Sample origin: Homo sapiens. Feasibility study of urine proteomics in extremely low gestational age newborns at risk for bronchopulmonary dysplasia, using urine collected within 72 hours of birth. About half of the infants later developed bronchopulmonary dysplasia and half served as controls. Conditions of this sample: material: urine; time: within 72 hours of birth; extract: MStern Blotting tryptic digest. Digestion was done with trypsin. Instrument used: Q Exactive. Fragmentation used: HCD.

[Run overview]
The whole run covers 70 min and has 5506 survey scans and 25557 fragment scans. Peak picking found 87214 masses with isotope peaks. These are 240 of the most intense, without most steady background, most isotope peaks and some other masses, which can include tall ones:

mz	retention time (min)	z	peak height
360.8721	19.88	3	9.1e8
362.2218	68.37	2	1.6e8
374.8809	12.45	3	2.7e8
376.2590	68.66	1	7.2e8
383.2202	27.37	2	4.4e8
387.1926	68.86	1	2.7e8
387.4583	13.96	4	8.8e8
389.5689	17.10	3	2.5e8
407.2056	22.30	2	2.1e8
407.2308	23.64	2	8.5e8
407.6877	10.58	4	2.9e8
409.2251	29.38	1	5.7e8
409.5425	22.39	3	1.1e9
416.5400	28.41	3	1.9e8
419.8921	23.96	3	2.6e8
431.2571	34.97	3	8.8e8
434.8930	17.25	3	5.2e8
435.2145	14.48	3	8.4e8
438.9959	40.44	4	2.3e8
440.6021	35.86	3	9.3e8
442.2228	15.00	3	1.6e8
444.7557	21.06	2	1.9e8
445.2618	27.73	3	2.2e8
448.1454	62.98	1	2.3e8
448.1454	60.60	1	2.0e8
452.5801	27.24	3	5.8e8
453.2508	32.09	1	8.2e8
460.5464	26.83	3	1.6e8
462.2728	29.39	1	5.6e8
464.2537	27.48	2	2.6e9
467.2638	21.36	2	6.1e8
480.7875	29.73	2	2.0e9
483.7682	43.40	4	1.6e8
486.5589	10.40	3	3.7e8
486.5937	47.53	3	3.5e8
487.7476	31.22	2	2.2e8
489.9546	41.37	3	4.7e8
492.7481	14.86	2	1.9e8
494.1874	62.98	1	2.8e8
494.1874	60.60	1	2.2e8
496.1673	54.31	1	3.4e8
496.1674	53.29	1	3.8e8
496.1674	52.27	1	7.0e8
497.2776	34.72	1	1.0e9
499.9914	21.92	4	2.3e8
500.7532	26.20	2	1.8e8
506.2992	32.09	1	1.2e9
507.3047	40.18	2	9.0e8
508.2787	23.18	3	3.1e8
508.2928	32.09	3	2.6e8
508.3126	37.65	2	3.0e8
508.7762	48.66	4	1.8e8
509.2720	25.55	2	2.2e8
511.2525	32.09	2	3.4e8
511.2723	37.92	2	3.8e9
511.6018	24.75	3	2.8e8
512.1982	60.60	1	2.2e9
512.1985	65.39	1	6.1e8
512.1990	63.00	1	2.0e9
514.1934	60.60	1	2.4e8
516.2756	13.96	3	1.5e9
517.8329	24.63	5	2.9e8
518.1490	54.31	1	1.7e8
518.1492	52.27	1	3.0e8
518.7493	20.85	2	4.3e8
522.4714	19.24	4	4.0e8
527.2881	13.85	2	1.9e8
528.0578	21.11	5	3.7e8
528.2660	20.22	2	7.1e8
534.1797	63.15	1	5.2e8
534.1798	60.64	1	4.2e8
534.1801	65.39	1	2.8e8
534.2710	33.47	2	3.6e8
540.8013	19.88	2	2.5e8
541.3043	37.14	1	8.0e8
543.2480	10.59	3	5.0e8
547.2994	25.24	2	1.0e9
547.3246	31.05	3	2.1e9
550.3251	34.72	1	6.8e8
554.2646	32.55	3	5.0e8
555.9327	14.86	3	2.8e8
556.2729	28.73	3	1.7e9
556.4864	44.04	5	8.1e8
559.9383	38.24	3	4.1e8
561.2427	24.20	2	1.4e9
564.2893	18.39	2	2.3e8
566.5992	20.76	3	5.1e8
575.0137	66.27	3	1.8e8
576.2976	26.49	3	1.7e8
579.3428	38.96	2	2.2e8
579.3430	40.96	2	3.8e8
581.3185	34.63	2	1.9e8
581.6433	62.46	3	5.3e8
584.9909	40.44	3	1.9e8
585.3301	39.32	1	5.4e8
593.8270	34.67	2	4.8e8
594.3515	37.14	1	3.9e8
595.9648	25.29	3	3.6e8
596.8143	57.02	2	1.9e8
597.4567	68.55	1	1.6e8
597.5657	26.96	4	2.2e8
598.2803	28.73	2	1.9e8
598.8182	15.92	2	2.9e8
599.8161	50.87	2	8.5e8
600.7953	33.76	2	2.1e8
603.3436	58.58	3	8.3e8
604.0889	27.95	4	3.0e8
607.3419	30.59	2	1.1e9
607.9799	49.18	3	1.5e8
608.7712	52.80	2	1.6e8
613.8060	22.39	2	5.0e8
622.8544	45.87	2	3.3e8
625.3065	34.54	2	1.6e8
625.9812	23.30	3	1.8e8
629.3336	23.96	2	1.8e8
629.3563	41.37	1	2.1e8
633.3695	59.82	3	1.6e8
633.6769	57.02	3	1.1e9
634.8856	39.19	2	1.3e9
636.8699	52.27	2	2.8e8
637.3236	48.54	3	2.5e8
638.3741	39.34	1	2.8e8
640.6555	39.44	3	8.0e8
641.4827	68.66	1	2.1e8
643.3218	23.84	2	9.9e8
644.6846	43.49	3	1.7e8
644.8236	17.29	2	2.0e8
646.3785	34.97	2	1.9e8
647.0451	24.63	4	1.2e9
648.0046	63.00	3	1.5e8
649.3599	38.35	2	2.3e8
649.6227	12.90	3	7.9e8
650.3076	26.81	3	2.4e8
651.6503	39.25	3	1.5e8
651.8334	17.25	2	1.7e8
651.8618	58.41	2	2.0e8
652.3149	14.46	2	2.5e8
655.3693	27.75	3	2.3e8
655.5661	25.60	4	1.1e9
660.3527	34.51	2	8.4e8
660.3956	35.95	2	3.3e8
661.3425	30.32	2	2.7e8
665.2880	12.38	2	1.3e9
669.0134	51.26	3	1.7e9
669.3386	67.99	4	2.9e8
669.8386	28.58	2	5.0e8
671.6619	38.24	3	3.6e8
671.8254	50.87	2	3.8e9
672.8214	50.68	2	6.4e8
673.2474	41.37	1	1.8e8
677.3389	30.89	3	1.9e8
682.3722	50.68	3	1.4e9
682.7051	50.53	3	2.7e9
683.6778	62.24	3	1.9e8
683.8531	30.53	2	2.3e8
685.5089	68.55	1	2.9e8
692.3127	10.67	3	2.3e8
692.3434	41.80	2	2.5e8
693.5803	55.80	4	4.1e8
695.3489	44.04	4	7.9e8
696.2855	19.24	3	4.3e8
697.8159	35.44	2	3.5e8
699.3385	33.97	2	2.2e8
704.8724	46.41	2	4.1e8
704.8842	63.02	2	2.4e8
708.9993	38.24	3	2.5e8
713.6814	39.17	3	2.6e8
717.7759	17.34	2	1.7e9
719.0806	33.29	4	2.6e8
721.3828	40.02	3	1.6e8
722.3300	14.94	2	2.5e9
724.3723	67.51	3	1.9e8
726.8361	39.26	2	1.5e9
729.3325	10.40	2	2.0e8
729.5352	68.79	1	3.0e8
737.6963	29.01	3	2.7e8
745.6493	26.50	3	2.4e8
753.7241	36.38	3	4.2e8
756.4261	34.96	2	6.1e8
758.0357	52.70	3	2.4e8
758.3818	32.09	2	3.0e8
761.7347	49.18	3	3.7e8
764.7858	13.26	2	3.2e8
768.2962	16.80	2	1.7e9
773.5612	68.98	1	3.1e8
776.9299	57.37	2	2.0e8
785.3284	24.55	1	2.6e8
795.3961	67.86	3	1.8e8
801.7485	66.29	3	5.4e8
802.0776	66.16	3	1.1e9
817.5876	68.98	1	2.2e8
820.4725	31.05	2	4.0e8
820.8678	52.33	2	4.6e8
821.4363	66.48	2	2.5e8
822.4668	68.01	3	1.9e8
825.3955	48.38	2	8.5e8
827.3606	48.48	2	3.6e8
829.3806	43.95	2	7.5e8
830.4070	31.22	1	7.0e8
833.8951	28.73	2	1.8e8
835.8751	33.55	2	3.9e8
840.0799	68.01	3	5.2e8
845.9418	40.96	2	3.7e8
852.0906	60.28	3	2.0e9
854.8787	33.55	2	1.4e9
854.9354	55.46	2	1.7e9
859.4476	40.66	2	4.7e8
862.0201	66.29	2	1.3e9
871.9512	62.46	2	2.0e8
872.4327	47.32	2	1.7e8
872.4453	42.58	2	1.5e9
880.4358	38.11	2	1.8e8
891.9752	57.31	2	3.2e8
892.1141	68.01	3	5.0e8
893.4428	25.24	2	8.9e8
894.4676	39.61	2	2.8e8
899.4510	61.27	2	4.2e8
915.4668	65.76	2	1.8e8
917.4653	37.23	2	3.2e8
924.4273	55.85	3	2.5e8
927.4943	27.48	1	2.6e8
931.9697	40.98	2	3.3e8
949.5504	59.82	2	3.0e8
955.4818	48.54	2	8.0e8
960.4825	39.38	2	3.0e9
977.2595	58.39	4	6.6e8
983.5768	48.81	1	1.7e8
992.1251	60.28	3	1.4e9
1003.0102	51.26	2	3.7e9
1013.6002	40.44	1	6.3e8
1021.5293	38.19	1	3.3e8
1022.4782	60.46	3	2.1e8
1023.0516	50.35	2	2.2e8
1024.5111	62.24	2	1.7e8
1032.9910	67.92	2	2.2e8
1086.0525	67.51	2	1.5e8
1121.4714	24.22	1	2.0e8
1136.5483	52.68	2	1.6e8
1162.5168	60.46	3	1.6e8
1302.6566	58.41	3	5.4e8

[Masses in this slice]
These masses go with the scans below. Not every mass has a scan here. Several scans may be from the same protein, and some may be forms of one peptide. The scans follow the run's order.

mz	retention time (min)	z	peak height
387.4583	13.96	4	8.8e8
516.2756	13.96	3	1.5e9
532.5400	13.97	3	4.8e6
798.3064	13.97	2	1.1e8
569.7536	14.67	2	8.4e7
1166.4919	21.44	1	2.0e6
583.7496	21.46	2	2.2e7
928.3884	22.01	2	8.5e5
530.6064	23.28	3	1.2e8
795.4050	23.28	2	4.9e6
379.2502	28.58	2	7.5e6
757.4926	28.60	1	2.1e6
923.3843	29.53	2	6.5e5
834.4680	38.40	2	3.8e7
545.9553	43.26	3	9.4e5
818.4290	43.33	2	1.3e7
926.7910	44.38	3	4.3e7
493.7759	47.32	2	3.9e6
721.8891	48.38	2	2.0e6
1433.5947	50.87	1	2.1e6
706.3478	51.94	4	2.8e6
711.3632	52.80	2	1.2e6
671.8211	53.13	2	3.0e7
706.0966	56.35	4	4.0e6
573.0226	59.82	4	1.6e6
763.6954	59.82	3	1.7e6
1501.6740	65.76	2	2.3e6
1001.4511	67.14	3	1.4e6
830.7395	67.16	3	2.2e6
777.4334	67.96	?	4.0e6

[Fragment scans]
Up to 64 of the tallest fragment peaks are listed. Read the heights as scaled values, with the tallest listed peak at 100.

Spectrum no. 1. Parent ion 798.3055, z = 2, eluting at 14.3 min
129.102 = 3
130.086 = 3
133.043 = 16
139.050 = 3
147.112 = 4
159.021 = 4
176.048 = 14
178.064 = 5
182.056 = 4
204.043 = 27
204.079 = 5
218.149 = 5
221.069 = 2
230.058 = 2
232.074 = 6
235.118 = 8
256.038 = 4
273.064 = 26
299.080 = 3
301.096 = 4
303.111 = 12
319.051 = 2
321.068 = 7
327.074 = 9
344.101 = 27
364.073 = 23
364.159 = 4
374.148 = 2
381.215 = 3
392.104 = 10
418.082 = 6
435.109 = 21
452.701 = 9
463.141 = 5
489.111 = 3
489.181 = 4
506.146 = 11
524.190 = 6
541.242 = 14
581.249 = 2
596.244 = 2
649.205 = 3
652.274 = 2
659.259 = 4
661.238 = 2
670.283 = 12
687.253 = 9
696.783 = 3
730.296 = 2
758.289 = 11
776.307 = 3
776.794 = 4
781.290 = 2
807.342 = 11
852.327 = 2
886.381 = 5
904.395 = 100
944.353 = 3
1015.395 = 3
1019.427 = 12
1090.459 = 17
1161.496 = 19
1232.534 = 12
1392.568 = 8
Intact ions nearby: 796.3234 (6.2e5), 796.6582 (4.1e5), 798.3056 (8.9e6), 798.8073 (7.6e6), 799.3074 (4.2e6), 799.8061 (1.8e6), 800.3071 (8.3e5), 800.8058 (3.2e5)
Explained peaks:
ion	m/z
y1	147.112
y2	218.149
y3	381.215
y4	541.242
y5	670.283
y6	807.342
y7	904.395
y7++	452.701
y8	1019.427
y9	1090.459
y10	1161.496
y10++	581.249
y11	1232.534
y12	1392.568
y12++	696.783
b1	204.043
b2	364.073
b3	435.109
b4	506.146
y1-H2O	129.102
y1-NH3	130.086
y5-H2O	652.274
y7-H2O	886.381
a1	176.048
C[Carbamidomethyl]A-CO internal	204.079
C[Carbamidomethyl]A internal	232.074
PH internal	235.118
C[Carbamidomethyl]AA internal	303.111
PHE internal	364.159
C[Carbamidomethyl]AAA internal	374.148
PHEC[Carbamidomethyl] internal	524.190
PHEC[Carbamidomethyl]Y internal	687.253
PHEC[Carbamidomethyl]YA internal	758.289
immonium C(cam)	133.043
Proposed peptide: [Carbamyl]-C[Carbamidomethyl]C[Carbamidomethyl]AAADPHEC[Carbamidomethyl]YAK (0.90)
From: Albumin (ALB, P02768)

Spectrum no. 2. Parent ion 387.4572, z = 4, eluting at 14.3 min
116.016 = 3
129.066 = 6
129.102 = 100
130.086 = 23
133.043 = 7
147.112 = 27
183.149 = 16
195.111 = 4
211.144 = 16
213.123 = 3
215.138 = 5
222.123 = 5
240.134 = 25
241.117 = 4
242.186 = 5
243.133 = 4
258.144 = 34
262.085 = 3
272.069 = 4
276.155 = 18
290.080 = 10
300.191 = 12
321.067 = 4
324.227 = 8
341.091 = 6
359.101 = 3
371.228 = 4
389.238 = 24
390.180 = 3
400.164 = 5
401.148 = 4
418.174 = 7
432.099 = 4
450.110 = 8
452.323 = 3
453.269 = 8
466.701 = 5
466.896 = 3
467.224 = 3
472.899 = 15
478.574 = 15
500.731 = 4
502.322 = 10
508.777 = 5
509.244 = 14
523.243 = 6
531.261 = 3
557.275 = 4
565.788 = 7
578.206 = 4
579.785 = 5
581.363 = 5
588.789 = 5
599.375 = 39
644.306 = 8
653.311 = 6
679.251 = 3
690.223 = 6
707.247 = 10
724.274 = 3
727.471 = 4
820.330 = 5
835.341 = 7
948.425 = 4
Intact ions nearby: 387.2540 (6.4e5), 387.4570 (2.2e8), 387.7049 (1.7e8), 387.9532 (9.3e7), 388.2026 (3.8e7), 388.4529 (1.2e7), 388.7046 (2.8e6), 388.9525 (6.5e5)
Explained peaks:
ion	m/z
y1	147.112
y2	276.155
y3	389.238
y4	502.322
y5	599.375
y5++	300.191
y6	727.471
y8++	508.777
y9++	588.789
y10++	653.311
y11+++	478.574
b2	242.186
b3	371.228
b4	531.261
b6	820.330
b7	948.425
b8++	523.243
b9++	579.785
y1-H2O	129.102
y1-NH3	130.086
y2-H2O	258.144
y5-H2O	581.363
y10-H2O++	644.306
PL-CO internal	183.149
PL internal	211.144
LE-CO internal	215.138
LE internal	243.133
EC[Carbamidomethyl]-CO internal	262.085
EC[Carbamidomethyl]-H2O internal	272.069
EC[Carbamidomethyl] internal	290.080
C[Carbamidomethyl]C[Carbamidomethyl] internal	321.067
PLL internal	324.227
KEC[Carbamidomethyl]-H2O internal	400.164
KEC[Carbamidomethyl] internal	418.174
EC[Carbamidomethyl]C[Carbamidomethyl]-H2O internal	432.099
EC[Carbamidomethyl]C[Carbamidomethyl] internal	450.110
KPLL internal	452.323
PLLE internal	453.269
KEC[Carbamidomethyl]C[Carbamidomethyl] internal	578.206
immonium C(cam)	133.043
Proposed peptide: LKEC[Carbamidomethyl]C[Carbamidomethyl]EKPLLEK (0.90)
From: Albumin (ALB, P02768)

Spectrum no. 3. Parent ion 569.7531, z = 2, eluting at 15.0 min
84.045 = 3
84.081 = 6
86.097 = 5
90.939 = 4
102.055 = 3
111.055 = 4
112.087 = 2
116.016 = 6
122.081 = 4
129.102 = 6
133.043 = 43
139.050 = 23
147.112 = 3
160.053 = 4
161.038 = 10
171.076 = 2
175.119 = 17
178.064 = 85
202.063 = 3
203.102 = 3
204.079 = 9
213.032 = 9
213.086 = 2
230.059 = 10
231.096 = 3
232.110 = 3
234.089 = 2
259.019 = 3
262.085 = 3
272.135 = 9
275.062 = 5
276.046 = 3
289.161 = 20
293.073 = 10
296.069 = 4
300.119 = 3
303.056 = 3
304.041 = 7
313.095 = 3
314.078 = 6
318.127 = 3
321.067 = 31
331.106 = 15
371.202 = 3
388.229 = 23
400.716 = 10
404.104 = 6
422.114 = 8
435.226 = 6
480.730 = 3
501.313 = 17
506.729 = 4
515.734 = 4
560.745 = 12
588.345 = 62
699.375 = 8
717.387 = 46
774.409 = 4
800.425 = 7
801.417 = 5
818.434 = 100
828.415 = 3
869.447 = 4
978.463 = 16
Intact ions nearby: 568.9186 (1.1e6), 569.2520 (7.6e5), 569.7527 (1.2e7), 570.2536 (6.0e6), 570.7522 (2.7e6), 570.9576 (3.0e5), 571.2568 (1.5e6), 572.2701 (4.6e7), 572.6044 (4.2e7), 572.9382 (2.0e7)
Explained peaks:
ion	m/z
y1	175.119
y2	289.161
y3	388.229
y4	501.313
y5	588.345
y6	717.387
y7	818.434
y8	978.463
b2	321.067
b3	422.114
y2-NH3	272.135
y3-NH3	371.202
y6-H2O	699.375
y7-H2O	800.425
y7-H2O++	400.716
y8-H2O++	480.730
b2-H2O	303.056
b3-H2O	404.104
a1	133.043
a2	293.073
prec-H2O++	560.745
TE-CO internal	203.102
TE-H2O internal	213.086
TE internal	231.096
C[Carbamidomethyl]T-CO internal	234.089
C[Carbamidomethyl]T internal	262.085
TES-H2O internal	300.119
TES internal	318.127
immonium E-H2O	84.045
immonium L/I	86.097
immonium E	102.055
immonium R-NH3	112.087
Proposed peptide: C[Carbamidomethyl]C[Carbamidomethyl]TESLVNR (0.99)
From: Albumin (ALB, P02768)

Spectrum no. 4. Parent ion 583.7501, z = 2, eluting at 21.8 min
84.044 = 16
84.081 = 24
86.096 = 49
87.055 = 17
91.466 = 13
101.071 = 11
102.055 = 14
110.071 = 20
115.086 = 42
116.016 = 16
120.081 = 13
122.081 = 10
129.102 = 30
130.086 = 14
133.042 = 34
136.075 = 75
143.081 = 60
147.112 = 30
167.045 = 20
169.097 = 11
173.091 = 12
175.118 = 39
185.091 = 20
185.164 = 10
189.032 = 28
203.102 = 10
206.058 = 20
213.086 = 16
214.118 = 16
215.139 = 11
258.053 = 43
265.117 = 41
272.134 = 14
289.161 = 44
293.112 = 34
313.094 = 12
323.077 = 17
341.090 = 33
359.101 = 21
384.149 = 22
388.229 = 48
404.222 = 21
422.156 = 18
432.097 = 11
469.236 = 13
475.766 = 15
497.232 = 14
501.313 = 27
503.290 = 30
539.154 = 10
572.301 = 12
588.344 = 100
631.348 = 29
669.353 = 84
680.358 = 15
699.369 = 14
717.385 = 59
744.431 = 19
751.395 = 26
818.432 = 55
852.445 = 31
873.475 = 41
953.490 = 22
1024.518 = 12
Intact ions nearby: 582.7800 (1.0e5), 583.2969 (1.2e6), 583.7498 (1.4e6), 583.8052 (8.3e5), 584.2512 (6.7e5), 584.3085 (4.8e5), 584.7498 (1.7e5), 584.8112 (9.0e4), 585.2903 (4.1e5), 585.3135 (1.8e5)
Compared with scan 3, this peptide measures about 27.99 Da heavier. The peaks in common include that scan's y1, y2, y3, y4, y5, y6 and y7.
Explained peaks:
ion	m/z
y1	175.118
y2	289.161
y3	388.229
y4	501.313
y5	588.344
y6	717.385
y7	818.432
b1	189.032
y2-NH3	272.134
y6-H2O	699.369
b3-H2O	432.097
immonium E-H2O	84.044
immonium L/I	86.096
immonium N	87.055
immonium E	102.055
immonium C(cam)	133.042
Proposed peptide: [Formyl]-C[Carbamidomethyl]C[Carbamidomethyl]TESLVNR (0.90)
From: Albumin (ALB, P02768)

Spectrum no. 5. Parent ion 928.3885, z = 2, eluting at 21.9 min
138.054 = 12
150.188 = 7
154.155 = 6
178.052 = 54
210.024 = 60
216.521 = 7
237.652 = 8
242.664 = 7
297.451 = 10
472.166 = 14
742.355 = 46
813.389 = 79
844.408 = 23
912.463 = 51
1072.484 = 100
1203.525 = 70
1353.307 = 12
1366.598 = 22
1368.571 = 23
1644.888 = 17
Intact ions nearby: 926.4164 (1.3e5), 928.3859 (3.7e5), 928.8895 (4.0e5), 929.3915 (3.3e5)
Explained peaks:
ion	m/z
y7	742.355
y8	813.389
y9	912.463
y10	1072.484
y11	1203.525
y12	1366.598
b5-H2O	472.166
Proposed peptide: SDEGTYMC[Carbamidomethyl]VATNSAGHR (0.90)
From: Roundabout homolog 4 (ROBO4, Q8WZ75)

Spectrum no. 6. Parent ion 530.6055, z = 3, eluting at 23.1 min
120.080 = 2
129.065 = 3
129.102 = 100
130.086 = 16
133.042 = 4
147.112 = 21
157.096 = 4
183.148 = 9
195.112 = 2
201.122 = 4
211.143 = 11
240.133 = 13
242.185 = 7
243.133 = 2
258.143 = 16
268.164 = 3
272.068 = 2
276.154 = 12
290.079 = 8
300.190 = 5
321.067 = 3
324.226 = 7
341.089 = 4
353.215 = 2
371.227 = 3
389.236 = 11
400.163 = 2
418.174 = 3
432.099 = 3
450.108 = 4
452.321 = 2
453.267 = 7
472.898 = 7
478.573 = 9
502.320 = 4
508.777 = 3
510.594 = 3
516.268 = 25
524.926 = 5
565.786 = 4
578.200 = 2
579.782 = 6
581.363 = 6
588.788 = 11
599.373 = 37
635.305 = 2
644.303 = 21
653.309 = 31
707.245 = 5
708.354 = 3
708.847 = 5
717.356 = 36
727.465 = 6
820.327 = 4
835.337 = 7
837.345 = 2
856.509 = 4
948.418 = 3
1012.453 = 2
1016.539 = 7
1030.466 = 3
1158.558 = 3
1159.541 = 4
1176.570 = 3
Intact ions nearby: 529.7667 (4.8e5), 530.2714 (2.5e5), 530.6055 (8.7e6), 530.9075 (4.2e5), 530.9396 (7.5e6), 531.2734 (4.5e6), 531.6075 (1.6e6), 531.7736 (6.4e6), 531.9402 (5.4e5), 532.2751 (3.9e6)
Compared with scan 2, the neutral mass is about 42.99 Da heavier. Recurring here: scan 2's y4, y5, y5++, y6, y8++, y9++, y10++ and y11+++.
Explained peaks:
ion	m/z
y1	147.112
y2	276.154
y3	389.236
y4	502.320
y5	599.373
y5++	300.190
y6	727.465
y7	856.509
y8	1016.539
y8++	508.777
y9	1176.570
y9++	588.788
y10++	653.309
y11++	717.356
y11+++	478.573
b1	157.096
y1-NH3	130.086
y2-H2O	258.143
y3-H2O	371.227
y5-H2O	581.363
y9-H2O	1158.558
y9-NH3	1159.541
y9-H2O++	579.782
y10-H2O++	644.303
y11-H2O++	708.354
y11-NH3++	708.847
b2-NH3	268.164
a1	129.102
prec-NH3+++	524.926
PL-CO internal	183.148
PL internal	211.143
LE internal	243.133
EC[Carbamidomethyl]-H2O internal	272.068
EC[Carbamidomethyl] internal	290.079
C[Carbamidomethyl]C[Carbamidomethyl] internal	321.067
PLL internal	324.226
KEC[Carbamidomethyl]-H2O internal	400.163
KEC[Carbamidomethyl] internal	418.174
EC[Carbamidomethyl]C[Carbamidomethyl]-H2O internal	432.099
EC[Carbamidomethyl]C[Carbamidomethyl] internal	450.108
KPLL internal	452.321
PLLE internal	453.267
KEC[Carbamidomethyl]C[Carbamidomethyl] internal	578.200
immonium C(cam)	133.042
Proposed peptide: [Carbamyl]-LKEC[Carbamidomethyl]C[Carbamidomethyl]EKPLLEK (0.90)
From: Albumin (ALB, P02768)

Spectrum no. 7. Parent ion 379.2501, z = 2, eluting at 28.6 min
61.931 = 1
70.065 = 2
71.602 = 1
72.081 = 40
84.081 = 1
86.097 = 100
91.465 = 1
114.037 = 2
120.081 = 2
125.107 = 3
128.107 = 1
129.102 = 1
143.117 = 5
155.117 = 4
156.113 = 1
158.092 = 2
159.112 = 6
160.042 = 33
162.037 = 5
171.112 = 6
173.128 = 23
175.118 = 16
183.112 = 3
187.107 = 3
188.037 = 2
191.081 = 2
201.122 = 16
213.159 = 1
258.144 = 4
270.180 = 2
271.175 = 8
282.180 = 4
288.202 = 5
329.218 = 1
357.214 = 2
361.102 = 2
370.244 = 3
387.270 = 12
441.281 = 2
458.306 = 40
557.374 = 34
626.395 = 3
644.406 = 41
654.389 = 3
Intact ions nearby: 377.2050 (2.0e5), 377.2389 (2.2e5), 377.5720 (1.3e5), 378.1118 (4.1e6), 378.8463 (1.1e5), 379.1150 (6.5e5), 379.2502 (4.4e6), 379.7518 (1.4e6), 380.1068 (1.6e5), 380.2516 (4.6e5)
Explained peaks:
ion	m/z
y1	175.118
y2	288.202
y3	387.270
y4	458.306
y5	557.374
y6	644.406
b2	201.122
y1-NH3	158.092
y2-NH3	271.175
y4-NH3	441.281
y6-H2O	626.395
b2-H2O	183.112
b3-H2O	282.180
a2	173.128
prec-H2O++	370.244
VA-CO internal	143.117
SV-CO internal	159.112
VA internal	171.112
SV internal	187.107
VL internal	213.159
SVA internal	258.144
VAV internal	270.180
SVAV internal	357.214
immonium V	72.081
immonium L/I	86.097
Proposed peptide: LSVAVLR (0.99)
From: Roundabout homolog 4 (ROBO4, Q8WZ75)

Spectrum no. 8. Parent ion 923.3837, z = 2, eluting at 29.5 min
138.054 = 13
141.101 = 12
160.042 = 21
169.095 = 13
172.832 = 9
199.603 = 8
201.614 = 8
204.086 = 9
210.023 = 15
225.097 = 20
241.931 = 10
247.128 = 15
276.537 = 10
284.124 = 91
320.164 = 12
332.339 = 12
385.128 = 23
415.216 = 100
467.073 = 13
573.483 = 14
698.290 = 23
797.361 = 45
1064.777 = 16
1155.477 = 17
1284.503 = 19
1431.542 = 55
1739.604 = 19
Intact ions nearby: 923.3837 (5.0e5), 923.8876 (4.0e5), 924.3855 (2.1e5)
Explained peaks:
ion	m/z
y2	247.128
y4	415.216
b2	225.097
b3	385.128
b6	698.290
b7	797.361
b10	1155.477
b11	1284.503
b12	1431.542
PA-CO internal	141.101
PA internal	169.095
PAD internal	284.124
Proposed peptide: SHC[Carbamidomethyl]IAEVENDEM[Oxidation]PADL (0.99)
From: Albumin (ALB, P02768)

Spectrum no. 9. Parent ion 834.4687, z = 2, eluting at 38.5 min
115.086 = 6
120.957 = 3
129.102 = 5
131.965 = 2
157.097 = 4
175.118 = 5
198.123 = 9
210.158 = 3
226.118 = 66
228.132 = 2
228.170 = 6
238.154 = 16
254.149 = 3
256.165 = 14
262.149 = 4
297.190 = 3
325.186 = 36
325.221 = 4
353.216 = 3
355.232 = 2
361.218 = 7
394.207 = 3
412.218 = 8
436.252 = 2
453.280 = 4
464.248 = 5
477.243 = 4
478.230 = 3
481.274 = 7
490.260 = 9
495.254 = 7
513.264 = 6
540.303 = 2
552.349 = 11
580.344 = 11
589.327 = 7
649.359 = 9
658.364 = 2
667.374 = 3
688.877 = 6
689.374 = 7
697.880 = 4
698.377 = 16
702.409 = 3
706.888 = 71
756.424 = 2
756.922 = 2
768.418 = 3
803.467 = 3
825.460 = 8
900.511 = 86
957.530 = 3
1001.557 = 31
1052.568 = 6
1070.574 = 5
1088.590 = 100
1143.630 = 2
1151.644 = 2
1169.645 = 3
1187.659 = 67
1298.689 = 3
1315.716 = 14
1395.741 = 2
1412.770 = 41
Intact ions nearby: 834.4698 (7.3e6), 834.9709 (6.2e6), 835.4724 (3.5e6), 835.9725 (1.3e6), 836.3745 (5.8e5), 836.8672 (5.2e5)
Explained peaks:
ion	m/z
y1	175.118
y2	262.149
y3	361.218
y4	490.260
y5	589.327
y6	702.409
y8	900.511
y9	1001.557
y10	1088.590
y11	1187.659
y12	1315.716
y12++	658.364
y13	1412.770
y13++	706.888
y14++	756.424
b2	256.165
b3	353.216
b4	481.274
b5	580.344
b6	667.374
b7	768.418
b10++	540.303
y10-H2O	1070.574
y11-H2O	1169.645
y12-NH3	1298.689
y13-NH3	1395.741
y13-H2O++	697.880
y13-NH3++	698.377
b2-H2O	238.154
b4-NH3	464.248
b6-H2O	649.359
a1	129.102
a2	228.170
a3	325.221
a4	453.280
a5	552.349
prec-H2O++	825.460
PQ-CO internal	198.123
PQ internal	226.118
QV internal	228.132
VPQ internal	325.186
PQVS internal	412.218
PQVST internal	513.264
y14++ isotope	756.922
Proposed peptide: K[Formyl]VPQVSTPTLVEVSR (0.80) / [Formyl]-KVPQVSTPTLVEVSR (0.10)
The doubt is over which residue is modified.
From: Albumin (ALB, P02768)

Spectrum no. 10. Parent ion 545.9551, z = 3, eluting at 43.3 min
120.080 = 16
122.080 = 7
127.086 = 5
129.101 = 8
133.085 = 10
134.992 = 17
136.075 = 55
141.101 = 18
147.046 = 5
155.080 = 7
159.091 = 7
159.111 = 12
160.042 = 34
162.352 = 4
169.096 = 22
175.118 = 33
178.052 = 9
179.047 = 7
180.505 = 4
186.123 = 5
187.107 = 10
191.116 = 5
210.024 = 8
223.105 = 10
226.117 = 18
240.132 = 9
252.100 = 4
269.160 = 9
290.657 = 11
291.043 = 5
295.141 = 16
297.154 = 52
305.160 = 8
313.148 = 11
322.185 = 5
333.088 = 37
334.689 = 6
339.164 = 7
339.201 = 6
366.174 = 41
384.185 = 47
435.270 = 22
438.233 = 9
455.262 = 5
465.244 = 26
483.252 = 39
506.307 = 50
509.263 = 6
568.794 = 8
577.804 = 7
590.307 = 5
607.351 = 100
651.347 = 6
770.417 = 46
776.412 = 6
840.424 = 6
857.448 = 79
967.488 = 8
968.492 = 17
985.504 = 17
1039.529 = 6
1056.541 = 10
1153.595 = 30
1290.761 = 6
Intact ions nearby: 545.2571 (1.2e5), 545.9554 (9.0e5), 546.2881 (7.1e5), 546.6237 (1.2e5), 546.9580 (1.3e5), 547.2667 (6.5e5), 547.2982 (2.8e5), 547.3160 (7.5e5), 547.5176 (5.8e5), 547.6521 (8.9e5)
Explained peaks:
ion	m/z
y1	175.118
y2	322.185
y3	435.270
y4	506.307
y5	607.351
y6	770.417
y7	857.448
y8	985.504
y9	1056.541
y10	1153.595
b2	187.107
b6	483.252
b8	651.347
y2-NH3	305.160
y7-NH3	840.424
y8-H2O	967.488
y8-NH3	968.492
y9-NH3	1039.529
y10-NH3++	568.794
b2-H2O	169.096
b3-H2O	226.117
b6-H2O	465.244
a2	159.111
a6	455.262
GP-CO internal	127.086
GP internal	155.080
PAA internal	240.132
PAQ internal	297.154
SGPA internal	313.148
PAQS internal	384.185
immonium F	120.080
immonium Y	136.075
Proposed peptide: VSGPAAPAQSYTALFR (0.99)
From: Roundabout homolog 4 (ROBO4, Q8WZ75)

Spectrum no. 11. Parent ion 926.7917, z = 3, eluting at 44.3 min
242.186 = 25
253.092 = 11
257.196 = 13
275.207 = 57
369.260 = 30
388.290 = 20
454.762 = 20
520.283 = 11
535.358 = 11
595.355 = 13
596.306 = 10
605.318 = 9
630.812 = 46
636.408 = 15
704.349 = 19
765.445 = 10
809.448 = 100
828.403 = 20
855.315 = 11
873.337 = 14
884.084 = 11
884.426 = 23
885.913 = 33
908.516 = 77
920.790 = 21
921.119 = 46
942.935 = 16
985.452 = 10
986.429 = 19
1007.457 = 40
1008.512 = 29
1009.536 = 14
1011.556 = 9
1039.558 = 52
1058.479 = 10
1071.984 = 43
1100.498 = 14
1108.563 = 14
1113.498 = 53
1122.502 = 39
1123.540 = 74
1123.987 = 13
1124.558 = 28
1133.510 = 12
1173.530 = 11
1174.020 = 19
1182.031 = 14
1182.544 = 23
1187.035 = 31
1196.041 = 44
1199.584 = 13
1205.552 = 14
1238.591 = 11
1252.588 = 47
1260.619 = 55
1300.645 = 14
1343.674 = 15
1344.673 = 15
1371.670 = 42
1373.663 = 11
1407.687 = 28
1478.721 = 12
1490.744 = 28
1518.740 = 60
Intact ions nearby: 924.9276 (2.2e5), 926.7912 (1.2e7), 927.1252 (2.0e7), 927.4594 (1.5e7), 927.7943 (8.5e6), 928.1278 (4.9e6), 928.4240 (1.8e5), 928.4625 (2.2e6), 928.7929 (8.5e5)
Explained peaks:
ion	m/z
y2	275.207
y3	388.290
y4	535.358
y5	636.408
y6	765.445
y10	1260.619
y10++	630.812
y11	1407.687
y11++	704.349
y12	1478.721
y16++	985.452
y20++	1205.552
b3	369.260
b5	595.355
b7	809.448
b8	908.516
b8++	454.762
b9	1039.558
b9++	520.283
b10	1199.584
b11	1300.645
b12	1371.670
b13	1518.740
b14++	828.403
b15++	885.913
b16++	942.935
b17++	1007.457
b18++	1071.984
b19++	1122.502
b20++	1196.041
b21++	1252.588
y2-H2O	257.196
b19-H2O++	1113.498
b20-H2O++	1187.035
a9	1011.556
a12	1343.674
a13	1490.744
prec-H2O+++	920.790
prec-NH3+++	921.119
LK internal	242.186
HD internal	253.092
a12 isotope	1344.673
Proposed peptide: LVRPEVDVMC[Carbamidomethyl]TAFHDNEETFLKK (0.99)
From: Albumin (ALB, P02768)

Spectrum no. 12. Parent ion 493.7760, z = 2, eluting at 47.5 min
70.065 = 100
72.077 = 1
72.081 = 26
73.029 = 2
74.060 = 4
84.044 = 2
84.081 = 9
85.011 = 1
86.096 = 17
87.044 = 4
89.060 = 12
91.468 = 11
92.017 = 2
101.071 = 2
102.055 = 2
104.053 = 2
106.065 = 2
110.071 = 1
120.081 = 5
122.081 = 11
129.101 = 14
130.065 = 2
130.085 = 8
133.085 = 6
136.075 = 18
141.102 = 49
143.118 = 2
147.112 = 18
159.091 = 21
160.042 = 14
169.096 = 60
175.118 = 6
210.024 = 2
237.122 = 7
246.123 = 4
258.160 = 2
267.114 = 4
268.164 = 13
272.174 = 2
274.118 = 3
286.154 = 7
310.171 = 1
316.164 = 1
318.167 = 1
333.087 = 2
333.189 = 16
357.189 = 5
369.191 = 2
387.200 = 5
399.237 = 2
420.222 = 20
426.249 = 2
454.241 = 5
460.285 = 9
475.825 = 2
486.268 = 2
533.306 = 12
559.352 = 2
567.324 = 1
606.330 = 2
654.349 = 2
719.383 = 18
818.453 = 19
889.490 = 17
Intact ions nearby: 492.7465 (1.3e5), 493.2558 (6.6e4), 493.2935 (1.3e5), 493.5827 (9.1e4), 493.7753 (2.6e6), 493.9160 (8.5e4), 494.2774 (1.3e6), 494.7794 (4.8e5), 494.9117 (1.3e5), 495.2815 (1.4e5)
Explained peaks:
ion	m/z
y1	147.112
y2	333.189
y3	420.222
y4	533.306
y5	719.383
y6	818.453
y7	889.490
b2	169.096
b3	268.164
b4	454.241
b5	567.324
y1-H2O	129.101
y1-NH3	130.085
y2-NH3	316.164
a2	141.102
a4	426.249
SW-CO internal	246.123
VW-CO internal	258.160
SW internal	274.118
VW internal	286.154
AVW internal	357.189
WLS-H2O internal	369.191
WLS internal	387.200
VWL internal	399.237
VWLS internal	486.268
immonium P	70.065
immonium V	72.081
immonium K-NH3	84.081
immonium L/I	86.096
immonium W	159.091
Proposed peptide: PAVWLSWK (0.99)
From: Roundabout homolog 4 (ROBO4, Q8WZ75)

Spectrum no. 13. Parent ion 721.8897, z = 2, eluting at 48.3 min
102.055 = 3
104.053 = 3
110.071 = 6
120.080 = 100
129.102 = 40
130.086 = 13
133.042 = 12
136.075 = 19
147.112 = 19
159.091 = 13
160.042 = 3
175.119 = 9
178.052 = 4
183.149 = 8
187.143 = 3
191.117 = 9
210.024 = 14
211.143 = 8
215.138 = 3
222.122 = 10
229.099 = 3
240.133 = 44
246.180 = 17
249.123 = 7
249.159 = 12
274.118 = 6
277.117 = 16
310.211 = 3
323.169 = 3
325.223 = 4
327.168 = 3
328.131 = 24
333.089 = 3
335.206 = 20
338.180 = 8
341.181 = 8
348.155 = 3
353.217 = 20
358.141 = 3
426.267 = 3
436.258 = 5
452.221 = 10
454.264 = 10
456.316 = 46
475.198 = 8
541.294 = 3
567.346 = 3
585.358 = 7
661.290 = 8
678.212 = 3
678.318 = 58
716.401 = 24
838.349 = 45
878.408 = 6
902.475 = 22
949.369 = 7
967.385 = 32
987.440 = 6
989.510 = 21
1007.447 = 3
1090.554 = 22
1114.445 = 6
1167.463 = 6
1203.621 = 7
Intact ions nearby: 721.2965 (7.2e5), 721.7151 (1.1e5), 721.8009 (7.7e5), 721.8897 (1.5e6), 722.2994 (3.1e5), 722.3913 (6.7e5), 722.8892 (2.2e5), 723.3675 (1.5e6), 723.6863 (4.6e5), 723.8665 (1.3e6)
Explained peaks:
ion	m/z
y1	147.112
y2	246.180
y4	456.316
y5	585.358
y6	716.401
y7	902.475
y8	989.510
y9	1090.554
b2	240.133
b3	353.217
b4	454.264
b5	541.294
y1-H2O	129.102
y1-NH3	130.086
y5-H2O	567.346
b2-H2O	222.122
b3-H2O	335.206
b4-H2O	436.258
a3	325.223
a4	426.267
PIV internal	310.211
MEP internal	358.141
immonium E	102.055
immonium M	104.053
immonium W	159.091
Proposed peptide: [Gln->pyro-Glu]-QKITSWMEPIVK (0.99)
From: Phosphatidylethanolamine-binding protein 4 (PEBP4, Q96S96)

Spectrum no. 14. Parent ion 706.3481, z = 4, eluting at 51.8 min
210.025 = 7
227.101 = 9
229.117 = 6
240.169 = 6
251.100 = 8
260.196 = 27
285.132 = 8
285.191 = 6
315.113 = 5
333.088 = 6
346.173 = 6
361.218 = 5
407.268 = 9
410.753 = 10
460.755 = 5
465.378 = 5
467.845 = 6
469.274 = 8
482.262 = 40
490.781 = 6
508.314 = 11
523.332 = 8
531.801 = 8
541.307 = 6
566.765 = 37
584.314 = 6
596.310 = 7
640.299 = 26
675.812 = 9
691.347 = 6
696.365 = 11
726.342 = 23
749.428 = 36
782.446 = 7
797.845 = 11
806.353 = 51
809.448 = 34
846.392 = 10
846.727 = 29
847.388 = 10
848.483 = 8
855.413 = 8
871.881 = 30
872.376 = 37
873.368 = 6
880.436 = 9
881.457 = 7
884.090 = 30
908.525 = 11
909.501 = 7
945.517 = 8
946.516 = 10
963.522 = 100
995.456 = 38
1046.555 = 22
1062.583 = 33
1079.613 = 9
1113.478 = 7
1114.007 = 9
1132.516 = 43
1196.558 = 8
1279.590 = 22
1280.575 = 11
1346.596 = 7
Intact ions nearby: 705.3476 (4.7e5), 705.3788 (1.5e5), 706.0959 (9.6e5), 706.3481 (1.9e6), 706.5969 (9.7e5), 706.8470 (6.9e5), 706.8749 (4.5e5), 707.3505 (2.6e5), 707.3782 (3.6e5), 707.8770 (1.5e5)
Explained peaks:
ion	m/z
y2	260.196
y3	407.268
y4	508.314
y7	880.436
y8	995.456
y9	1132.516
y9++	566.765
y10	1279.590
y10++	640.299
y11++	675.812
y12++	726.342
y13++	806.353
y14++	871.881
y13-NH3++	797.845
b6-H2O	749.428
b8-H2O	963.522
b9-H2O++	531.801
EV internal	229.117
FH internal	285.132
y14++ isotope	872.376
Proposed peptide: RLVRP[Oxidation]EVDVMC[Carbamidomethyl]TAFHDNEETFLK (0.60) / RLVRPEVDVM[Oxidation]C[Carbamidomethyl]TAFHDNEETFLK (0.40)
The doubt is over which residue is modified.
From: Albumin (ALB, P02768)

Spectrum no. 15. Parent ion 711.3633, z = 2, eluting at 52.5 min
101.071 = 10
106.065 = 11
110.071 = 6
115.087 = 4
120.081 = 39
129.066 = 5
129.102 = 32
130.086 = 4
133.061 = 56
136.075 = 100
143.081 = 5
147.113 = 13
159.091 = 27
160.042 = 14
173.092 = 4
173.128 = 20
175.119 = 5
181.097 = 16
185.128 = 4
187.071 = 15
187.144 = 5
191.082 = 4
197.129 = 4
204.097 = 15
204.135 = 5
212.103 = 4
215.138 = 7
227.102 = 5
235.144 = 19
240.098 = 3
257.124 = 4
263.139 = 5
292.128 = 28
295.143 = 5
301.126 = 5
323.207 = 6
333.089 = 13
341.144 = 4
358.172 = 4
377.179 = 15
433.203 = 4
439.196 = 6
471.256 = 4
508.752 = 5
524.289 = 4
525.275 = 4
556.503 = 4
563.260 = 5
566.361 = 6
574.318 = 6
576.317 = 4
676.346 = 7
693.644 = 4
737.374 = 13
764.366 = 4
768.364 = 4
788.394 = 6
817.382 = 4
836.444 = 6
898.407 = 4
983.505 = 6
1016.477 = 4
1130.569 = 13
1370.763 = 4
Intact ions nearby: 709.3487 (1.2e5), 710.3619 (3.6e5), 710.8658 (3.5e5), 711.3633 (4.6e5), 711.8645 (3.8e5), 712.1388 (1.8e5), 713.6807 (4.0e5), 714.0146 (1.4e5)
Explained peaks:
ion	m/z
y1	147.113
y2	204.135
y5	574.318
y6	737.374
y7	836.444
y8	983.505
y9	1130.569
b2	292.128
b3	439.196
y1-H2O	129.102
y1-NH3	130.086
immonium Q	101.071
immonium F	120.081
immonium Y	136.075
Proposed peptide: YQFFVYLQEGK (0.90)
From: Phosphatidylethanolamine-binding protein 4 (PEBP4, Q96S96)

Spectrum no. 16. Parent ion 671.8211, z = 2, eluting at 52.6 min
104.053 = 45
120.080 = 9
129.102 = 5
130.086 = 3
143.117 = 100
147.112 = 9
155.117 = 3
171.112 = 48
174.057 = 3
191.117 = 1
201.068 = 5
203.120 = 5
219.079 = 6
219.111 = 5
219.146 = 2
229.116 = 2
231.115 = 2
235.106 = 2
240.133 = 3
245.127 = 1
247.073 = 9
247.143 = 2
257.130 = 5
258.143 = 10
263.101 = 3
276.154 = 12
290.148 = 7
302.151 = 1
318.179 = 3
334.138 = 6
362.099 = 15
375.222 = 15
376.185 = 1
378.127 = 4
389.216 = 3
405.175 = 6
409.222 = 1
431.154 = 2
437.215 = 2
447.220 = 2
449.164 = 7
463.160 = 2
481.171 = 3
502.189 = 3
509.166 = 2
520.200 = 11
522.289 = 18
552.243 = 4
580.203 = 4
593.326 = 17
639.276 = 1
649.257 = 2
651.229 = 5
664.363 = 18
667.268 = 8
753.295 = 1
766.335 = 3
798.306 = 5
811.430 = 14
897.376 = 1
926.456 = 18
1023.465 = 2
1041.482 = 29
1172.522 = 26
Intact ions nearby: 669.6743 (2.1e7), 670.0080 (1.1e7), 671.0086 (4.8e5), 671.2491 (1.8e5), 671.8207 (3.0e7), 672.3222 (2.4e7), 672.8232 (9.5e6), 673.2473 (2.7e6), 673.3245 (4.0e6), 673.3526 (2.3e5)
Explained peaks:
ion	m/z
y1	147.112
y2	276.154
y3	375.222
y4	522.289
y5	593.326
y6	664.363
y7	811.430
y8	926.456
y9	1041.482
y10	1172.522
b2	171.112
b3	302.151
y1-H2O	129.102
y1-NH3	130.086
y2-H2O	258.143
y9-H2O	1023.465
a2	143.117
FA-CO internal	191.117
VM-CO internal	203.120
MD-CO internal	219.079
FA internal	219.111
FV-CO internal	219.146
VE internal	229.116
VM internal	231.115
DF-CO internal	235.106
MD internal	247.073
FV internal	247.143
DF internal	263.101
FAA internal	290.148
AFV internal	318.179
DFA internal	334.138
MDD internal	362.099
FVE internal	376.185
DDF internal	378.127
AAFV internal	389.216
DFAA internal	405.175
FAAF internal	437.215
AFVE internal	447.220
DDFA internal	449.164
MDDF internal	509.166
immonium M	104.053
immonium F	120.080
Proposed peptide: AVMDDFAAFVEK (0.99)
From: Albumin (ALB, P02768)

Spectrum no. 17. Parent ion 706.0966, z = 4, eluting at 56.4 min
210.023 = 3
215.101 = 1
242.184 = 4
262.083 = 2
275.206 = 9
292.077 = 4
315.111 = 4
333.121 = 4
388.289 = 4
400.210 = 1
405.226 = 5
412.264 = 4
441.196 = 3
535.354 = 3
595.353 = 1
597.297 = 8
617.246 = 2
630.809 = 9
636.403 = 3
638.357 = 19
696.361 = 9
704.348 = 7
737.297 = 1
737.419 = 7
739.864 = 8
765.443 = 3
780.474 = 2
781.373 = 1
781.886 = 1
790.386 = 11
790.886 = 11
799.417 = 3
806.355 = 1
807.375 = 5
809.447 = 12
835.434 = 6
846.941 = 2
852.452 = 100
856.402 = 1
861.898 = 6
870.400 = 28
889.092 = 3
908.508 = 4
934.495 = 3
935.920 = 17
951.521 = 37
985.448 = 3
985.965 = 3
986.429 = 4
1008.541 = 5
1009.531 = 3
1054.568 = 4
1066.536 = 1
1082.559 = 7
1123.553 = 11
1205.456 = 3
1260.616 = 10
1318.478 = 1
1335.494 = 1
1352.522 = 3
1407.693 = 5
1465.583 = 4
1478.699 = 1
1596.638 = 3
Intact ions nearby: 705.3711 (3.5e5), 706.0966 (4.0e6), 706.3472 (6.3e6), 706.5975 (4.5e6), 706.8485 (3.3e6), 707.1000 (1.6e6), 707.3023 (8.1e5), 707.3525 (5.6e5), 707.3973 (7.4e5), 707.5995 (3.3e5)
Against scan 11, the neutral mass is about 43.00 Da heavier. Recurring here: scan 11's y4, y5, y6, y10, y10++, y11, y11++ and y16++. Moved by the same mass: that scan's b3 to 412.264, b5 to 638.357, b7 to 852.452, b8 to 951.521, b9 to 1082.559.
Explained peaks:
ion	m/z
y2	275.206
y3	388.289
y4	535.354
y5	636.403
y6	765.443
y9	1123.553
y10	1260.616
y10++	630.809
y11	1407.693
y11++	704.348
y12++	739.864
y13++	790.386
y14++	870.400
y15++	935.920
y16++	985.448
y22+++	889.092
b3	412.264
b5	638.357
b6	737.419
b7	852.452
b8	951.521
b9	1082.559
b13++	781.373
b7-NH3	835.434
b8-NH3	934.495
a9	1054.568
VD internal	215.101
LK internal	242.184
C[Carbamidomethyl]T internal	262.083
MC[Carbamidomethyl] internal	292.077
C[Carbamidomethyl]TA-H2O internal	315.111
C[Carbamidomethyl]TA internal	333.121
PEVD internal	441.196
y13++ isotope	790.886
Proposed peptide: [Carbamyl]-LVRPEVDVMC[Carbamidomethyl]TAFHDNEETFLKK (0.85) / other (0.15)
From: Albumin (ALB, P02768)

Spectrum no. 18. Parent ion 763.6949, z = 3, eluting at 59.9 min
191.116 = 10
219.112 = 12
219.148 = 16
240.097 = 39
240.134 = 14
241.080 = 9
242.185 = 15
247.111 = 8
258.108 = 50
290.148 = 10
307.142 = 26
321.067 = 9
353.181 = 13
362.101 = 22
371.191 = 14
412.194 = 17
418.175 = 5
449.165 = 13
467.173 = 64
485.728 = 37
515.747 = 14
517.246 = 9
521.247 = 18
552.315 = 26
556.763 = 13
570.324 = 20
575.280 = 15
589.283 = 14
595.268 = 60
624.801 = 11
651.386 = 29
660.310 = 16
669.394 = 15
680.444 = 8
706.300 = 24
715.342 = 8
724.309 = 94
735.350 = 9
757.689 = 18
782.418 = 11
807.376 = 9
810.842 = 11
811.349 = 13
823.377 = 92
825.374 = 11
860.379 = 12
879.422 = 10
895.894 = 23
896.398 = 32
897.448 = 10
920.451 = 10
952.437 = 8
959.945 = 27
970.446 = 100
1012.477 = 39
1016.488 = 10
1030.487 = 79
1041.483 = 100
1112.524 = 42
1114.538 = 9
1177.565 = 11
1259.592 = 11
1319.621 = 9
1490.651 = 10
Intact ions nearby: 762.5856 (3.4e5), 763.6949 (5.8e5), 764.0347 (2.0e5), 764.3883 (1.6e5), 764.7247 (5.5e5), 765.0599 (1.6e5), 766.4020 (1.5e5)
Explained peaks:
ion	m/z
y2	307.142
y3	467.173
y4	595.268
y5	724.309
y6	823.377
y6++	412.194
y7	970.446
y7++	485.728
y8	1041.483
y8++	521.247
y9	1112.524
y9++	556.763
y10	1259.592
y13++	810.842
y14++	860.379
y15++	895.894
y16++	959.945
y17++	1016.488
b2	258.108
b3	371.191
b5	570.324
b6	669.394
b9	1030.487
b9++	515.747
b10	1177.565
b10++	589.283
b11++	624.801
b12	1319.621
b12++	660.310
y3-H2O	449.165
y5-H2O	706.300
y7-H2O	952.437
b2-H2O	240.097
b2-NH3	241.080
b3-H2O	353.181
b5-H2O	552.315
b6-H2O	651.386
b7-H2O	782.418
b8-H2O	897.448
b9-H2O	1012.477
prec-H2O+++	757.689
FA-CO internal	191.116
FA internal	219.112
LK internal	242.185
FAA internal	290.148
C[Carbamidomethyl]C[Carbamidomethyl] internal	321.067
MDD internal	362.101
EKC[Carbamidomethyl] internal	418.175
VEKC[Carbamidomethyl] internal	517.246
y13++ isotope	811.349
y15++ isotope	896.398
Proposed peptide: EQLKAVMDDFAAFVEKC[Carbamidomethyl]C[Carbamidomethyl]K (0.99)
From: Albumin (ALB, P02768)

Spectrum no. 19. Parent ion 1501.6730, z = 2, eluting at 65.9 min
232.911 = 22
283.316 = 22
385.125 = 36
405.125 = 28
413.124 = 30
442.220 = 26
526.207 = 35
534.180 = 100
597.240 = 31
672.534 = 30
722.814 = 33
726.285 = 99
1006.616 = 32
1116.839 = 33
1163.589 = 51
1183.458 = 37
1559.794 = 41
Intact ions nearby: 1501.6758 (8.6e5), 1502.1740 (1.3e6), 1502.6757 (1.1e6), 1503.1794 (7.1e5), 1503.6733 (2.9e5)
Explained peaks:
ion	m/z
y11	1163.589
y15	1559.794
b3	413.124
b4	526.207
b5	597.240
b6	726.285
b10	1183.458
a3	385.125
Proposed peptide: [Formyl]-SHC[Carbamidomethyl]IAEVENDEMPADLPSLAADFVESK (0.40) / other (0.60)
From: Albumin (ALB, P02768), if the peptide is right

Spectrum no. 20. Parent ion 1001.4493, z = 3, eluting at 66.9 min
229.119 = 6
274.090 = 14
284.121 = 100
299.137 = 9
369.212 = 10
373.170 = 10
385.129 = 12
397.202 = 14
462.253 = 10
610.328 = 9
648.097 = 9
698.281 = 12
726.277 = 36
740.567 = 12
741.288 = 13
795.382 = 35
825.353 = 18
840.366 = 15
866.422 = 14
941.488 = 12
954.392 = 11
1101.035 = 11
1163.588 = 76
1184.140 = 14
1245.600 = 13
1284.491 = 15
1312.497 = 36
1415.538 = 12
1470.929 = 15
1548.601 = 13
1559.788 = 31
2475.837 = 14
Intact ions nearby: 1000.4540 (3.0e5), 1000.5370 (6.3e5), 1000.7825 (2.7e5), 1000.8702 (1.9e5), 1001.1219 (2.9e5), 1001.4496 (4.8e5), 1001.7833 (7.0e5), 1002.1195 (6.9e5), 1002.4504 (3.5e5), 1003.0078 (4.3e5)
Explained peaks: none
Proposed peptide: unidentified

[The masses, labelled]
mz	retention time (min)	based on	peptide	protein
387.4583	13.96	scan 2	LKEC[Carbamidomethyl]C[Carbamidomethyl]EKPLLEK	ALB
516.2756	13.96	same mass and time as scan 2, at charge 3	LKEC[Carbamidomethyl]C[Carbamidomethyl]EKPLLEK	ALB
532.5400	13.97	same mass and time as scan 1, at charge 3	[Carbamyl]-C[Carbamidomethyl]C[Carbamidomethyl]AAADPHEC[Carbamidomethyl]YAK	ALB
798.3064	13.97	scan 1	[Carbamyl]-C[Carbamidomethyl]C[Carbamidomethyl]AAADPHEC[Carbamidomethyl]YAK	ALB
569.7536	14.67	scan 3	C[Carbamidomethyl]C[Carbamidomethyl]TESLVNR	ALB
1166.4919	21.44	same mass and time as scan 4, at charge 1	[Formyl]-C[Carbamidomethyl]C[Carbamidomethyl]TESLVNR	ALB
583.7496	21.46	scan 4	[Formyl]-C[Carbamidomethyl]C[Carbamidomethyl]TESLVNR	ALB
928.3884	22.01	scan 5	SDEGTYMC[Carbamidomethyl]VATNSAGHR	ROBO4
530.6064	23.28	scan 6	[Carbamyl]-LKEC[Carbamidomethyl]C[Carbamidomethyl]EKPLLEK	ALB
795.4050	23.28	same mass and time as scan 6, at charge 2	[Carbamyl]-LKEC[Carbamidomethyl]C[Carbamidomethyl]EKPLLEK	ALB
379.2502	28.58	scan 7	LSVAVLR	ROBO4
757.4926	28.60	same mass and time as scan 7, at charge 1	LSVAVLR	ROBO4
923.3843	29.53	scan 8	SHC[Carbamidomethyl]IAEVENDEM[Oxidation]PADL	ALB
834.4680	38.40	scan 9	K[Formyl]VPQVSTPTLVEVSR (site uncertain)	ALB
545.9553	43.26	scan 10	VSGPAAPAQSYTALFR	ROBO4
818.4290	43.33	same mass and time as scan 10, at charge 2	VSGPAAPAQSYTALFR	ROBO4
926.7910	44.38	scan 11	LVRPEVDVMC[Carbamidomethyl]TAFHDNEETFLKK	ALB
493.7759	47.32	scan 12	PAVWLSWK	ROBO4
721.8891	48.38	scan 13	[Gln->pyro-Glu]-QKITSWMEPIVK	PEBP4
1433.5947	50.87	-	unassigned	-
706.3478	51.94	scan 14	RLVRP[Oxidation]EVDVMC[Carbamidomethyl]TAFHDNEETFLK (site uncertain)	ALB
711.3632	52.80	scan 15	YQFFVYLQEGK	PEBP4
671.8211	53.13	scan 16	AVMDDFAAFVEK	ALB
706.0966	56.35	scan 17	[Carbamyl]-LVRPEVDVMC[Carbamidomethyl]TAFHDNEETFLKK	ALB
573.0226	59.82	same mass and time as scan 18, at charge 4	EQLKAVMDDFAAFVEKC[Carbamidomethyl]C[Carbamidomethyl]K	ALB
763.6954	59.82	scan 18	EQLKAVMDDFAAFVEKC[Carbamidomethyl]C[Carbamidomethyl]K	ALB
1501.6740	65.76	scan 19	[Formyl]-SHC[Carbamidomethyl]IAEVENDEMPADLPSLAADFVESK (only a guess)	ALB, if the peptide is right
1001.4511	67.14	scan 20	unassigned	-
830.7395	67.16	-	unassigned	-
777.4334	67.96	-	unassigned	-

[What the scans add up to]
- Scans 1, 2, 3, 4, 6, 8, 9, 11, 14, 16, 17 and 18: 9 peptides of Albumin (ALB, P02768). These scans cover residues 138-161, 299-326, 384-396, 438-452, 500-508 and 566-584 of its 609 residues. Scan 19 may belong here too.
- Scans 5, 7, 10 and 12: 4 peptides of Roundabout homolog 4 (ROBO4, Q8WZ75). These scans cover residues 130-136, 200-216 and 262-285 of its 1007 residues.
- Scans 13 and 15: 2 peptides of Phosphatidylethanolamine-binding protein 4 (PEBP4, Q96S96). These scans cover residues 69-80 and 150-160 of its 227 residues.